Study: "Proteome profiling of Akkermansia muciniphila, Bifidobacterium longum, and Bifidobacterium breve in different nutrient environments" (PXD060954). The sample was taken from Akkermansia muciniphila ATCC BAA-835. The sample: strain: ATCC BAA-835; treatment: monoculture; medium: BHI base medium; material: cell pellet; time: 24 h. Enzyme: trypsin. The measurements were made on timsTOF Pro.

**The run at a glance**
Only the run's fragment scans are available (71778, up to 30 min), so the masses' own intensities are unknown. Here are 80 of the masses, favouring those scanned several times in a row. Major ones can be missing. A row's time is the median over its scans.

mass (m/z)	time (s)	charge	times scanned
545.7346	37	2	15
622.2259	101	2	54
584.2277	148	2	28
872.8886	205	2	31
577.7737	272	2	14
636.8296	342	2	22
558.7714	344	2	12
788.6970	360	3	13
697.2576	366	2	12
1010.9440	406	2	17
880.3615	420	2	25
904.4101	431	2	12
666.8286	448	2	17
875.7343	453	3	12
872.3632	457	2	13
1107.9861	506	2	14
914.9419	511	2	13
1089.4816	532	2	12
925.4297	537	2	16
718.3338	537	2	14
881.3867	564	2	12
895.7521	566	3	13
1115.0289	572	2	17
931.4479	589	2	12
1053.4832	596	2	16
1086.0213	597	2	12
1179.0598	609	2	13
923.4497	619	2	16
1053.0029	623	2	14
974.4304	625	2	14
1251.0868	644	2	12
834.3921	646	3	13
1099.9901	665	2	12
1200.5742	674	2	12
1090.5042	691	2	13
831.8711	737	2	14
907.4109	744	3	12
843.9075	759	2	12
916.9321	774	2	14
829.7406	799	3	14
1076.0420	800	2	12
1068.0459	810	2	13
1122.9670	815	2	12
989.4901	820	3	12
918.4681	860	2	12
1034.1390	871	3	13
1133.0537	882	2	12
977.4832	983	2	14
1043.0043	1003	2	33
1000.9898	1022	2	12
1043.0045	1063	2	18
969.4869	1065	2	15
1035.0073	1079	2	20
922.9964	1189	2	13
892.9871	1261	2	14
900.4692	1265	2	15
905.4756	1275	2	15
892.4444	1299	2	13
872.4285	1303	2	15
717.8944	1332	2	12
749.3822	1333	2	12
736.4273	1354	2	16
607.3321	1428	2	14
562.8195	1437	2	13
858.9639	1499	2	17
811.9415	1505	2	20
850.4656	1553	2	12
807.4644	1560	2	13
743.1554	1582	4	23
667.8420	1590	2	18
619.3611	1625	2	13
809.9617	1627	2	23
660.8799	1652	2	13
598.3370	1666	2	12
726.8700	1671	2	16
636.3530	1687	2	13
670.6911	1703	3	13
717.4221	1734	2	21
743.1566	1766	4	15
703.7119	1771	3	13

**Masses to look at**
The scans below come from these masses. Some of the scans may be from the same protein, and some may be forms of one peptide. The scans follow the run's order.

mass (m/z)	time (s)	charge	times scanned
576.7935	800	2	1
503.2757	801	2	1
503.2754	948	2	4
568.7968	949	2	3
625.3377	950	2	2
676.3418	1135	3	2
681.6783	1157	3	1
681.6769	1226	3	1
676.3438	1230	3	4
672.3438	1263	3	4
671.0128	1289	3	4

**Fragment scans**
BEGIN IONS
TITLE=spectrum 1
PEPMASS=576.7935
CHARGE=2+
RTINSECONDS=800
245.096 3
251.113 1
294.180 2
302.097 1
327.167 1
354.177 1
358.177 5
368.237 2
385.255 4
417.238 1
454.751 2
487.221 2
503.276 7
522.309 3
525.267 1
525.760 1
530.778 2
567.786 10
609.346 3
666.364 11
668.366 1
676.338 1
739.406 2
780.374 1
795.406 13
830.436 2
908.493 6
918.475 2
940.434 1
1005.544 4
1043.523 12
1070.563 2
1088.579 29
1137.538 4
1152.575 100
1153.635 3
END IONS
Annotated peaks:
245.096: b2
294.180: b3-CH4SO
358.177: b3
385.255: y3
454.751: y8^2
487.221: b4
503.276: y9^2
522.309: y4
567.786: p-H2O^2
609.346: y5
666.364: y6
795.406: y7
908.493: y8
1005.544: y9
1152.575: p
Possible sequences:
- M(ox)PLEGSHPLR, 0.99

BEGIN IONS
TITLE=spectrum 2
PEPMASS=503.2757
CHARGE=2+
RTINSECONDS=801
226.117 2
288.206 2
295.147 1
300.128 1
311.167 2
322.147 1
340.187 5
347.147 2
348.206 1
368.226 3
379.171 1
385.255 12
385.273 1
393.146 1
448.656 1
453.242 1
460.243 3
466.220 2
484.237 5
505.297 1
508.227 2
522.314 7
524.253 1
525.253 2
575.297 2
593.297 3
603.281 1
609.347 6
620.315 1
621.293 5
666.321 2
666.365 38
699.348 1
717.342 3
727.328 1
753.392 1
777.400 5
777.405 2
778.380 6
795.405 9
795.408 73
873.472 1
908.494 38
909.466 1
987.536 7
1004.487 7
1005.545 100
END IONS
Compared with scan 1, the neutral mass is about 147.04 Da lighter. The peaks in common include scan 1's y3, y4, y5, y6, y7 and y8. Shifted by that mass: scan 1's b4 to 340.187 (b3 here).
Annotated peaks:
288.206: y2
340.187: b3
368.226: y3-NH3
379.171: GSHP internal
385.255: y3
484.237: b5
522.314: y4
603.281: b6-H2O
609.347: y5
621.293: b6
666.365: y6
777.400: y7-H2O
778.380: y7-NH3
795.408: y7
908.494: y8
1005.545: p
Possible sequences:
- PLEGSHPLR, 0.99

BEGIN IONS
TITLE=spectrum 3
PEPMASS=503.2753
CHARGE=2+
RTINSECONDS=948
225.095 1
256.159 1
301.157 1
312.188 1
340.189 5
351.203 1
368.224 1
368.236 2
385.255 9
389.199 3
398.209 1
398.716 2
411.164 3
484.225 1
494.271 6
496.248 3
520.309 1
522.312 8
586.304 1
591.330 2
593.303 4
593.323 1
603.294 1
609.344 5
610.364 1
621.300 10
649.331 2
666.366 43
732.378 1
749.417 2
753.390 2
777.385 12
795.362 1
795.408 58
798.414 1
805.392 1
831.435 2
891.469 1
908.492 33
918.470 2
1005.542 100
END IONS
The same precursor as scan 2, but 2 min later. The peaks in common include that scan's b3, b6, y3, y4, y5, y6, y7 and y8.
Annotated peaks:
312.188: a3
340.189: b3
368.224: y3-NH3
385.255: y3
389.199: y7-H2O^2
398.209: y7^2
411.164: EGSH internal
494.271: p-H2O^2
522.312: y4
591.330: y5-H2O
593.303: a6
603.294: b6-H2O
609.344: y5
621.300: b6
666.366: y6
795.408: y7
831.435: b8
891.469: y8-NH3
908.492: y8
1005.542: p
Possible sequences:
- PLEGSHPLR, 0.99

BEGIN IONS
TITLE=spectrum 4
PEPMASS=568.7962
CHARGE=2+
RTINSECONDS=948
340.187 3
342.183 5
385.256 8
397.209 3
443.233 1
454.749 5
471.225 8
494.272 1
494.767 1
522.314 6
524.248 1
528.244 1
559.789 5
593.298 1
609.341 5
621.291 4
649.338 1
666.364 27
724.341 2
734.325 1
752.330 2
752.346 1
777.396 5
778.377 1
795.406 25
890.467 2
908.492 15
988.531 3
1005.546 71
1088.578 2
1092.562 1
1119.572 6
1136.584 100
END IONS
Compared with scan 1, the neutral mass is about 15.99 Da lighter. The peaks in common include scan 1's y3, y4, y5, y6, y7, y8, y8^2 and y9. Shifted by that mass: that scan's b3 to 342.183, b4 to 471.225.
Annotated peaks:
340.187: PLE internal
342.183: b3
385.256: y3
397.209: PLEG internal
443.233: a4
454.749: y8^2
471.225: b4
494.272: y9-H2O^2
494.767: y9-NH3^2
522.314: y4
528.244: b5
559.789: p-H2O^2
609.341: y5
649.338: y6-NH3
666.364: y6
724.341: a7
734.325: b7-H2O
752.346: b7
777.396: y7-H2O
778.377: y7-NH3
795.406: y7
908.492: y8
1005.546: y9
1136.584: p
Possible sequences:
- MPLEGSHPLR, 0.99

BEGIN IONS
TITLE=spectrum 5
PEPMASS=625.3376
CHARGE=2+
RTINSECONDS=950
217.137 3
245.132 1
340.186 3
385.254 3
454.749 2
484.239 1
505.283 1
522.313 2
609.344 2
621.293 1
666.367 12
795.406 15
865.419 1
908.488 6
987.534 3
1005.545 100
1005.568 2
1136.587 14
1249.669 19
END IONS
Against scan 4, this peptide measures about 113.08 Da heavier. Recurring here: scan 4's y3, y4, y5, y6, y7, y8, y8^2 and y9. Moved by the same mass: that scan's b7 to 865.419 (b8 here).
Annotated peaks:
217.137: a2
245.132: b2
340.186: PLE internal
385.254: y3
454.749: y8^2
484.239: PLEGS internal
505.283: y4-NH3
522.313: y4
609.344: y5
621.293: PLEGSH internal
666.367: y6
795.406: y7
865.419: b8
908.488: y8
987.534: y9-H2O
1005.545: y9
1136.587: y10
1249.669: p
Possible sequences:
- IMPLEGSHPLR, 0.99

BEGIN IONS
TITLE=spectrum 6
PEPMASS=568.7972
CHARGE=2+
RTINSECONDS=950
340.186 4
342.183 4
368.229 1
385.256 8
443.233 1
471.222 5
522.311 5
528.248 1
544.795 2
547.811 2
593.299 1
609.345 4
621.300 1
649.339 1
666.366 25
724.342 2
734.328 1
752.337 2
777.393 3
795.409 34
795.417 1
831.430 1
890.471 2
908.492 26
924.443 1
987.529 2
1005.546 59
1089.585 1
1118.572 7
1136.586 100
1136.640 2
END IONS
The same precursor as scan 4 and at about the same time. The peaks in common include that scan's b7, y3, y4, y5, y6, y7, y8 and y9.
Annotated peaks:
340.186: PLE internal
342.183: b3
368.229: y3-NH3
385.256: y3
443.233: a4
471.222: b4
522.311: y4
528.248: b5
609.345: y5
621.300: PLEGSH internal
649.339: y6-NH3
666.366: y6
724.342: a7
734.328: b7-H2O
752.337: b7
777.393: y7-H2O
795.409: y7
908.492: y8
987.529: y9-H2O
1005.546: y9
1136.586: p
Possible sequences:
- MPLEGSHPLR, 0.99

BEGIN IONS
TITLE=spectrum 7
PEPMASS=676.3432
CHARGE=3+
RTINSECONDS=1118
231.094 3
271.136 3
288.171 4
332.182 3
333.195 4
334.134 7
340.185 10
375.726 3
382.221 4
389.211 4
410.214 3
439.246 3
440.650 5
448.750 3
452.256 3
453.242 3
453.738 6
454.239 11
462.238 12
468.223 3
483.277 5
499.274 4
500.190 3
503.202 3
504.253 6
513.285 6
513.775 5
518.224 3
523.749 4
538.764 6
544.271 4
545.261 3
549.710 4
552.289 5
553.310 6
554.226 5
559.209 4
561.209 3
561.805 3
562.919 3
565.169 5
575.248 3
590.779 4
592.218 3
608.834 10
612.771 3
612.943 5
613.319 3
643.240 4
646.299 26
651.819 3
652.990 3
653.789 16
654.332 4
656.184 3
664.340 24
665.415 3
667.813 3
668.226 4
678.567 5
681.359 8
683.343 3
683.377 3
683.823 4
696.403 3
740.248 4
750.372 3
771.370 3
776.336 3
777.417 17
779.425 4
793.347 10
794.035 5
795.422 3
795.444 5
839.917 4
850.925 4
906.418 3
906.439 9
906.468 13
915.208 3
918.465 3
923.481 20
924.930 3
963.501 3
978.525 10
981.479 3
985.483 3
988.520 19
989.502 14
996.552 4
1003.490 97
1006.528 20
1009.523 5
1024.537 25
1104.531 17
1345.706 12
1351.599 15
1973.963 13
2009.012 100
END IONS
Annotated peaks:
231.094: ET internal
332.182: b6-H2O^2
333.195: y2
340.185: PIE internal
389.211: b7-NH3^2
452.256: b4-NH3
453.242: b8-H2O^2
453.738: b8-NH3^2
462.238: y3
504.253: b9-NH3^2
552.289: b10-H2O^2
608.834: b11-H2O^2
646.299: y4-H2O
664.340: b6-NH3
681.359: b6
771.370: y12-NH3^2
776.336: y5-NH3
777.417: b7-NH3
793.347: y5
906.439: y6
906.468: b8-NH3
923.481: b8
985.483: y7-H2O
1003.490: y7
1006.528: b9-H2O
1024.537: b9
1104.531: y8
1345.706: b12-H2O
Possible sequences:
- QALRPDLETPIEW(ox)EWK, 0.35

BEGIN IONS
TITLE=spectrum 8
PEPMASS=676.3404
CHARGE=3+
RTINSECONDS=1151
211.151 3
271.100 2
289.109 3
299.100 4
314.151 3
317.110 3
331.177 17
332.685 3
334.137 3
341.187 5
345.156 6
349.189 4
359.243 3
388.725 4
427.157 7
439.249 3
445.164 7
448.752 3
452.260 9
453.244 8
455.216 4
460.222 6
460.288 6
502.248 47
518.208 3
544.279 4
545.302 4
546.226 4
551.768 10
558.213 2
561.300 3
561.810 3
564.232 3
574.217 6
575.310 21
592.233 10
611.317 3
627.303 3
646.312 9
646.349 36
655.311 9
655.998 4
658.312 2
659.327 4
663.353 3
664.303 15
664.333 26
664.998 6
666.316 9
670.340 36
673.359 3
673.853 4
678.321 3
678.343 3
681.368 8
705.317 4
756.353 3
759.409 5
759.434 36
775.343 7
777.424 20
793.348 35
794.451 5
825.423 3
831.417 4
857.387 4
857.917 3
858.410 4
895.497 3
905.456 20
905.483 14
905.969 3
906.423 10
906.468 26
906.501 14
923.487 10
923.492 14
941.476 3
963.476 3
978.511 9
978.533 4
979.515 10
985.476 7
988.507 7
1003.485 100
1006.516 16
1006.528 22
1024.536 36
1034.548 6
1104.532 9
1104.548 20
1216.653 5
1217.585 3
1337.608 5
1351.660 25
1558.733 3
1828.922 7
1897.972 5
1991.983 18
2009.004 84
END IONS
Annotated peaks:
331.177: y2-H2O
341.187: b6^2
349.189: y2
388.725: b7-H2O^2
452.260: b4-NH3
453.244: b8-H2O^2
455.216: PDLE internal
460.222: y3-H2O
502.248: y7^2
561.300: b10^2
655.311: PIEWE internal
663.353: b6-H2O
664.303: y4
664.333: b6-NH3
670.340: p-H2O^3
673.359: b12-H2O^2
673.853: b12-NH3^2
681.368: b6
775.343: y5-H2O
777.424: b7-NH3
793.348: y5
794.451: b7
831.417: b14-NH3^2
857.917: y13^2
895.497: a8
905.456: y14-H2O^2
905.483: b8-H2O
906.423: y6
906.468: b8-NH3
923.492: b8
941.476: y15-NH3^2
985.476: y7-H2O
1003.485: y7
1006.528: b9-H2O
1024.536: b9
1104.532: y8
1104.548: b10-NH3
1216.653: b11-H2O
1558.733: y12
Possible sequences:
- QALRPDLETPIEWEW(ox)K, 0.75

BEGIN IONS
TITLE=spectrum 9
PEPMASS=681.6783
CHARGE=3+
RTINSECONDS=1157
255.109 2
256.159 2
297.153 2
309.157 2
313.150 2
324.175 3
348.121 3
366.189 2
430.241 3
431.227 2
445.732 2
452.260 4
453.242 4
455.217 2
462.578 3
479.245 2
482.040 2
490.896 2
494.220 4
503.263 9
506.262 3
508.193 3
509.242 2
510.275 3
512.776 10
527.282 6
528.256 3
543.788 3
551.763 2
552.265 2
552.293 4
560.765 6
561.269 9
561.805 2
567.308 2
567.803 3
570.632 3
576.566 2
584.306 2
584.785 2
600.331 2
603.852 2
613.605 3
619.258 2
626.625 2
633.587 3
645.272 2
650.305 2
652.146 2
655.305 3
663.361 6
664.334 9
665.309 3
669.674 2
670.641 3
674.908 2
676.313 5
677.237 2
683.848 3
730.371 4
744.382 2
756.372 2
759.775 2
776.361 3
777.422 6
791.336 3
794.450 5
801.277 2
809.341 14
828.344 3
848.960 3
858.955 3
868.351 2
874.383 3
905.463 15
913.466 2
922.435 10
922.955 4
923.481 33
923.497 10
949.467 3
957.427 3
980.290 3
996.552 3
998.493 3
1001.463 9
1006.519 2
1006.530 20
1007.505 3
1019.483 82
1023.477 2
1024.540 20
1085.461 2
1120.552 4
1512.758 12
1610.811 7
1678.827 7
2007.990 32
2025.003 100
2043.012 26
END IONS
Annotated peaks:
452.260: b4-NH3
453.242: b8-H2O^2
494.220: y3
512.776: b9^2
551.763: y8-H2O^2
552.265: y8-NH3^2
552.293: b10-H2O^2
560.765: y8^2
655.305: PIEWE internal
663.361: b6-H2O
664.334: b6-NH3
777.422: b7-NH3
791.336: y5-H2O
794.450: b7
809.341: y5
913.466: y14-H2O^2
922.435: y6
923.497: b8
949.467: y15-NH3^2
996.552: a9
1001.463: y7-H2O
1006.530: b9-H2O
1007.505: b9-NH3
1019.483: y7
1024.540: b9
1120.552: y8
1678.827: b14
2043.012: p
Possible sequences:
- QALRPDLETPIEWEW(diox)K, 0.35

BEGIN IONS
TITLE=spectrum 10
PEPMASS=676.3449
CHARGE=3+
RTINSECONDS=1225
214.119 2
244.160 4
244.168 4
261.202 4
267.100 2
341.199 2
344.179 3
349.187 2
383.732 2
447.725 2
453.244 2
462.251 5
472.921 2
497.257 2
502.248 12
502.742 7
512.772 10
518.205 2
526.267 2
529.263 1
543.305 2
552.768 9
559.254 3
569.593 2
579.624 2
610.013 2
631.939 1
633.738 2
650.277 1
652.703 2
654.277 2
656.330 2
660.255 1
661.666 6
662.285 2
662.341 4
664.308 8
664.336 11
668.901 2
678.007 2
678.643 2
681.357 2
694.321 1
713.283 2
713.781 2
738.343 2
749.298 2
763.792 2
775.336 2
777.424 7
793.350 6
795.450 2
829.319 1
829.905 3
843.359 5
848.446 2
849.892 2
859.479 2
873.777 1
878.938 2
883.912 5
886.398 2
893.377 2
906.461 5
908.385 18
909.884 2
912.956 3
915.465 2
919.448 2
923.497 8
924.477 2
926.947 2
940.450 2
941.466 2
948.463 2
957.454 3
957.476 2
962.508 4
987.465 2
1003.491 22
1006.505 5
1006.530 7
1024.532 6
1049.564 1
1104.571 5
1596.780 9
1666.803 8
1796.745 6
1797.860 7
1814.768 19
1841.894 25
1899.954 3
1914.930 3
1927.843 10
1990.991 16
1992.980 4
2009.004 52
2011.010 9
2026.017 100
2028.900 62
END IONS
Annotated peaks:
344.179: LET internal
349.187: y2
453.244: b8-H2O^2
462.251: b8^2
502.248: y7^2
512.772: b9^2
518.205: WEW(ox) internal
526.267: PIEW internal
552.768: y8^2
664.308: y4
664.336: b6-NH3
681.357: b6
775.336: y5-H2O
777.424: b7-NH3
793.350: y5
906.461: b8-NH3
923.497: b8
941.466: y15-NH3^2
1003.491: y7
1006.530: b9-H2O
1024.532: b9
1104.571: b10-NH3
Possible sequences:
- QALRPDLETPIEWEW(ox)K, 0.35

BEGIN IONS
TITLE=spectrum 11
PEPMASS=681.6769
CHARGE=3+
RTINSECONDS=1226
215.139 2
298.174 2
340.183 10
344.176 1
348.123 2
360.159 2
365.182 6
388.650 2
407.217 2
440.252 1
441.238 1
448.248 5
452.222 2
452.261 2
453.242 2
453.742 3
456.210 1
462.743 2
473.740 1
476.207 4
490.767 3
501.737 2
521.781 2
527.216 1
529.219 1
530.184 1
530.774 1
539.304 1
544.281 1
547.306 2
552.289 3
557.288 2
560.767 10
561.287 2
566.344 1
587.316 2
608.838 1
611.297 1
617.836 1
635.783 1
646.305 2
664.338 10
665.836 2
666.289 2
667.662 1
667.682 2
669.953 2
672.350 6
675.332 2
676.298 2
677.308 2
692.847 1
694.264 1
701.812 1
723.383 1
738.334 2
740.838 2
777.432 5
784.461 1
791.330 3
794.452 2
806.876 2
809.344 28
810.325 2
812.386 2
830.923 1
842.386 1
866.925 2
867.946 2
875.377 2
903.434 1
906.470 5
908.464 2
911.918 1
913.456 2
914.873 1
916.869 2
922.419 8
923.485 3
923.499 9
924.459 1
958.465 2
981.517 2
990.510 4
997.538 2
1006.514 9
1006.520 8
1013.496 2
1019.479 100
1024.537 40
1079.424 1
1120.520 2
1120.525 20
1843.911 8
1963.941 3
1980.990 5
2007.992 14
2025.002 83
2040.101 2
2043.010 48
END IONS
Annotated peaks:
340.183: PIE internal
365.182: y2
452.261: b4-NH3
453.242: b8-H2O^2
453.742: b8-NH3^2
476.207: y3-H2O
501.737: y7-NH3^2
552.289: b10-H2O^2
560.767: y8^2
566.344: b5
608.838: b11-H2O^2
617.836: b11^2
664.338: b6-NH3
777.432: b7-NH3
791.330: y5-H2O
794.452: b7
809.344: y5
830.923: b14-H2O^2
906.470: b8-NH3
913.456: y14-H2O^2
922.419: y6
923.499: b8
1006.520: b9-H2O
1019.479: y7
1024.537: b9
1120.525: y8
1843.911: y14
2043.010: p
Possible sequences:
- QALRPDLETPIEWEW(diox)K, 0.90

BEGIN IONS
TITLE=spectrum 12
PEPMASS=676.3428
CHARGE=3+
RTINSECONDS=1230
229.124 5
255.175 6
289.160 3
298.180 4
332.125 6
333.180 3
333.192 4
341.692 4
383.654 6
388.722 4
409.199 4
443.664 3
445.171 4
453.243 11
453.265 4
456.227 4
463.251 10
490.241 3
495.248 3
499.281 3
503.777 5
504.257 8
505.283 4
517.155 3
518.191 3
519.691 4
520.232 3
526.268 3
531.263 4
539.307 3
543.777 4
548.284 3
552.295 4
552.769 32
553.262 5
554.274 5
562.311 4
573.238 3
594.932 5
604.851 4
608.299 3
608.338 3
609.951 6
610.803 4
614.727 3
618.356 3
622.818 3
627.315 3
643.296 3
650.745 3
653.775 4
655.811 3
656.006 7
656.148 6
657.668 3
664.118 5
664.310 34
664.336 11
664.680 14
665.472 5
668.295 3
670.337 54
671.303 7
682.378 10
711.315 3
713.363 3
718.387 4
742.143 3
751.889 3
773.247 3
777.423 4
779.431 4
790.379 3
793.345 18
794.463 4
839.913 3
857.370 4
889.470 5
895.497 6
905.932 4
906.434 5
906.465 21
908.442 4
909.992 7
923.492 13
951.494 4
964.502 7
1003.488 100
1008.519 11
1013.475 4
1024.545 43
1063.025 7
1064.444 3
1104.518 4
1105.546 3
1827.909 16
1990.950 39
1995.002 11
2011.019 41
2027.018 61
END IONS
Against scan 11, the neutral mass is about 16.00 Da lighter. The peaks in common include that scan's b7, b8 and b9. Moved by the same mass, divided by the ion's charge: that scan's y5 to 793.345, y6 to 906.434, y7 to 1003.488, y8 to 1104.518, y8^2 to 552.769.
Annotated peaks:
332.125: EW(ox) internal
333.192: y2
388.722: b7-H2O^2
453.243: b8-H2O^2
503.777: b9-H2O^2
504.257: b9-NH3^2
543.777: y8-H2O^2
552.295: b10-H2O^2
552.769: y8^2
608.299: y9-H2O^2
664.310: y4
664.336: b6-NH3
670.337: p-H2O^3
671.303: PIEW(ox)E internal
777.423: b7-NH3
793.345: y5
794.463: b7
895.497: a8
906.434: y6
906.465: b8-NH3
923.492: b8
1003.488: y7
1024.545: b9
1104.518: y8
1827.909: y14
2027.018: p
Possible sequences:
- QALRPDLETPIEW(ox)EWK, 0.70

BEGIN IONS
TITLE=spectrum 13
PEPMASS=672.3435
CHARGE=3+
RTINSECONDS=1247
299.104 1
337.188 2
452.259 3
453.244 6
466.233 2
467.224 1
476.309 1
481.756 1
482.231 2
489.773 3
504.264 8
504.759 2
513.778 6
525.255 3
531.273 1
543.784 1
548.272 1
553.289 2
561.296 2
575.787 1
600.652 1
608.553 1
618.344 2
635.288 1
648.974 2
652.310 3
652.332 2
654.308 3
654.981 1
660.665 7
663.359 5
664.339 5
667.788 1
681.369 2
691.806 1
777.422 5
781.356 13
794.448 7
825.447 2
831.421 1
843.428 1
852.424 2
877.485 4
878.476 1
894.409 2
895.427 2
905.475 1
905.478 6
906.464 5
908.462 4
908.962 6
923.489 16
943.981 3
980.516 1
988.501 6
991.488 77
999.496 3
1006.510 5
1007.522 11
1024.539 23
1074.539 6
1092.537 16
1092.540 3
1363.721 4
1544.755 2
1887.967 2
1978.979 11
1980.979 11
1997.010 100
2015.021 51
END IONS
Relative to scan 11, the neutral mass is about 28.00 Da lighter. Shared peaks include that scan's b7, b8 and b9. Shifted by that mass: that scan's y2 to 337.188, y5 to 781.356, y7 to 991.488, y8 to 1092.537.
Annotated peaks:
337.188: y2
452.259: b4-NH3
453.244: b8-H2O^2
466.233: y3
504.264: b9-NH3^2
561.296: b10^2
635.288: y4-NH3
652.310: y4
663.359: b6-H2O
664.339: b6-NH3
681.369: b6
777.422: b7-NH3
781.356: y5
794.448: b7
831.421: b14-NH3^2
843.428: y13-NH3^2
905.478: b8-H2O
906.464: b8-NH3
908.462: y14^2
908.962: y14^2 M+1
923.489: b8
943.981: y15^2
991.488: y7
1007.522: b9-NH3
1024.539: b9
1074.539: y8-H2O
1092.537: y8
1363.721: b12
2015.021: p
Possible sequences:
- QALRPDLETPIEWEW(kyn)K, 0.90

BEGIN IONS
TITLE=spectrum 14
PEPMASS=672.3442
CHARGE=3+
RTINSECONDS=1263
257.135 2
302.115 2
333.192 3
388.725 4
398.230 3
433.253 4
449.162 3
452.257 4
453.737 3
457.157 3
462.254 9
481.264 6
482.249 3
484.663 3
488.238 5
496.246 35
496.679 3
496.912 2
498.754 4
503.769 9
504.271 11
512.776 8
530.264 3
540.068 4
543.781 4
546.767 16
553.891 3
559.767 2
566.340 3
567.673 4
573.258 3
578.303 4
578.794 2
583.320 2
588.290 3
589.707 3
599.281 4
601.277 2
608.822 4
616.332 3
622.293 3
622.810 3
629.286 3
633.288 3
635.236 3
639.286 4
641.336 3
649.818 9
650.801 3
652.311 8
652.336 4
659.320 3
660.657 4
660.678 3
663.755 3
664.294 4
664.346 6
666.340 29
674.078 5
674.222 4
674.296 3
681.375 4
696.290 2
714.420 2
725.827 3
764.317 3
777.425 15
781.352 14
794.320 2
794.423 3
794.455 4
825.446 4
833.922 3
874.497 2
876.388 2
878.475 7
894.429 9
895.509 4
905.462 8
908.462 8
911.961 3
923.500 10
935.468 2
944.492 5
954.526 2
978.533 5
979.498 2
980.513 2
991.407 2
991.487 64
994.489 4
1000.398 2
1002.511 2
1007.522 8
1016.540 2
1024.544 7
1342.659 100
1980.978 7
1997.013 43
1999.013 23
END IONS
Same precursor as scan 13 and at about the same time. A modification may sit on another residue here, which would move the fragments between the two sites. The peaks in common include scan 13's b6, b7, b8, b9, y4, y5, y7 and y14^2.
Annotated peaks:
333.192: y2
388.725: b7-H2O^2
452.257: b4-NH3
453.737: b8-NH3^2
462.254: b8^2
496.246: y7^2
503.769: b9-H2O^2
504.271: b9-NH3^2
512.776: b9^2
530.264: PIEW(kyn) internal
546.767: y8^2
566.340: b5
652.311: y4
659.320: y10-NH3^2
664.346: b6-NH3
666.340: p-H2O^3
681.375: b6
764.317: y5-NH3
777.425: b7-NH3
781.352: y5
794.455: b7
894.429: y6
908.462: y14^2
923.500: b8
935.468: y15-NH3^2
991.487: y7
1007.522: b9-NH3
1024.544: b9
Possible sequences:
- QALRPDLETPIEW(kyn)EWK, 0.80
- QALRPDLETPIEWEW(kyn)K, 0.05
Too few site-determining ions to place the modification firmly.

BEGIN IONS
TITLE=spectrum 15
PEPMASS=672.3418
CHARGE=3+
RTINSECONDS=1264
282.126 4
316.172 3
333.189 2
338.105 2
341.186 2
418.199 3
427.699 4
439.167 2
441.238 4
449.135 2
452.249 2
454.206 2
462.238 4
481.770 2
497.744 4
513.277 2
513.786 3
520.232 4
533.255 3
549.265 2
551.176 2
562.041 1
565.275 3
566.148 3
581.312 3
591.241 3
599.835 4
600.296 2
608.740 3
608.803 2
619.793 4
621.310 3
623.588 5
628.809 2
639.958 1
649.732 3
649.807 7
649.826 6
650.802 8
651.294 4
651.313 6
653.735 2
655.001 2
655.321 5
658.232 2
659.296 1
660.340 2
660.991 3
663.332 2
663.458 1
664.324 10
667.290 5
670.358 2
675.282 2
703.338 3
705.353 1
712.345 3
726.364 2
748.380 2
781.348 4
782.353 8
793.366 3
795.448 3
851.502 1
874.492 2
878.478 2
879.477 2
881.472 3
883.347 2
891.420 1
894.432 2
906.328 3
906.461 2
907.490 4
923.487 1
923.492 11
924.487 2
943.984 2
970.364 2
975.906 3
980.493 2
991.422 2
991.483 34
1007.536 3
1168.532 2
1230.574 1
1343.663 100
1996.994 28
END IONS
Annotated peaks:
333.189: y2
341.186: b6^2
462.238: y3
781.348: y5
894.432: y6
906.461: b8-NH3
923.492: b8
924.487: b8 M+1
943.984: y15^2
991.483: y7
Possible sequences:
- QALRPDLETPIEW(kyn)EWK, 0.35

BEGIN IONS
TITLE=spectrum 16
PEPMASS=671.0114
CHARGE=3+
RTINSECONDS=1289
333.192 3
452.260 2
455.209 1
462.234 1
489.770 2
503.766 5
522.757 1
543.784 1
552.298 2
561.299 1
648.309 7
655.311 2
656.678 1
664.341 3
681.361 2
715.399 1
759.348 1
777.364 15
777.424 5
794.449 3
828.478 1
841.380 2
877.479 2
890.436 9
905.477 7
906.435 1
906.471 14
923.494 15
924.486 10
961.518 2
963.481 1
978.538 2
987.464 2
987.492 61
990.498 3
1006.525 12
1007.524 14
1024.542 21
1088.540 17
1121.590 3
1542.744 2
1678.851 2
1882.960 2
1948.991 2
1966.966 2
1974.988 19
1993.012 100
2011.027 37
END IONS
Relative to scan 13, the neutral mass is about 4.00 Da lighter. Recurring here: scan 13's b6, b7, b8, b9 and b10^2. Moved by the same mass: that scan's y2 to 333.192, y3 to 462.234, y4 to 648.309, y5 to 777.364, y7 to 987.492.
Annotated peaks:
333.192: y2
452.260: b4-NH3
462.234: y3
503.766: b9-H2O^2
552.298: b10-H2O^2
561.299: b10^2
648.309: y4
655.311: PIEWE internal
664.341: b6-NH3
681.361: b6
759.348: y5-H2O
777.364: y5
777.424: b7-NH3
794.449: b7
890.436: y6
905.477: b8-H2O
906.471: y14^2
923.494: b8
987.492: y7
1006.525: b9-H2O
1007.524: b9-NH3
1024.542: b9
1088.540: y8
1121.590: b10
1542.744: y12
1678.851: b14
1882.960: y15
2011.027: p
Possible sequences:
- QALRPDLETPIEWEWK, 0.99

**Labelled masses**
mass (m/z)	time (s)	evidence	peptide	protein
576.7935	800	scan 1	M(ox)PLEGSHPLR	OsmC family protein (B2ULH2)
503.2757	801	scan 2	PLEGSHPLR	OsmC family protein (B2ULH2)
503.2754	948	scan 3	PLEGSHPLR	OsmC family protein (B2ULH2)
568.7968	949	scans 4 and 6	MPLEGSHPLR	OsmC family protein (B2ULH2)
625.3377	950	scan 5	IMPLEGSHPLR	OsmC family protein (B2ULH2)
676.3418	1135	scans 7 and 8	QALRPDLETPIEWEW(ox)K (uncertain)	OsmC family protein (B2ULH2), if the peptide is right
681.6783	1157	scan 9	QALRPDLETPIEWEW(diox)K (only a guess)	OsmC family protein (B2ULH2), if the peptide is right
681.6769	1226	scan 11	QALRPDLETPIEWEW(diox)K	OsmC family protein (B2ULH2)
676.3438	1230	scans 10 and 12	QALRPDLETPIEW(ox)EWK (uncertain)	OsmC family protein (B2ULH2), if the peptide is right
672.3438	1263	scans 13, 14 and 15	QALRPDLETPIEWEW(kyn)K	OsmC family protein (B2ULH2)
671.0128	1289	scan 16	QALRPDLETPIEWEWK	OsmC family protein (B2ULH2)

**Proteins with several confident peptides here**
- Scans 1, 2, 3, 4, 5, 6, 11, 13, 14 and 16: 4 peptides of OsmC family protein (Amuc_1538, B2ULH2). These scans cover residues 97-107 and 121-136 of its 136 residues. Scans 7, 8, 9, 10, 12 and 15 may belong here too.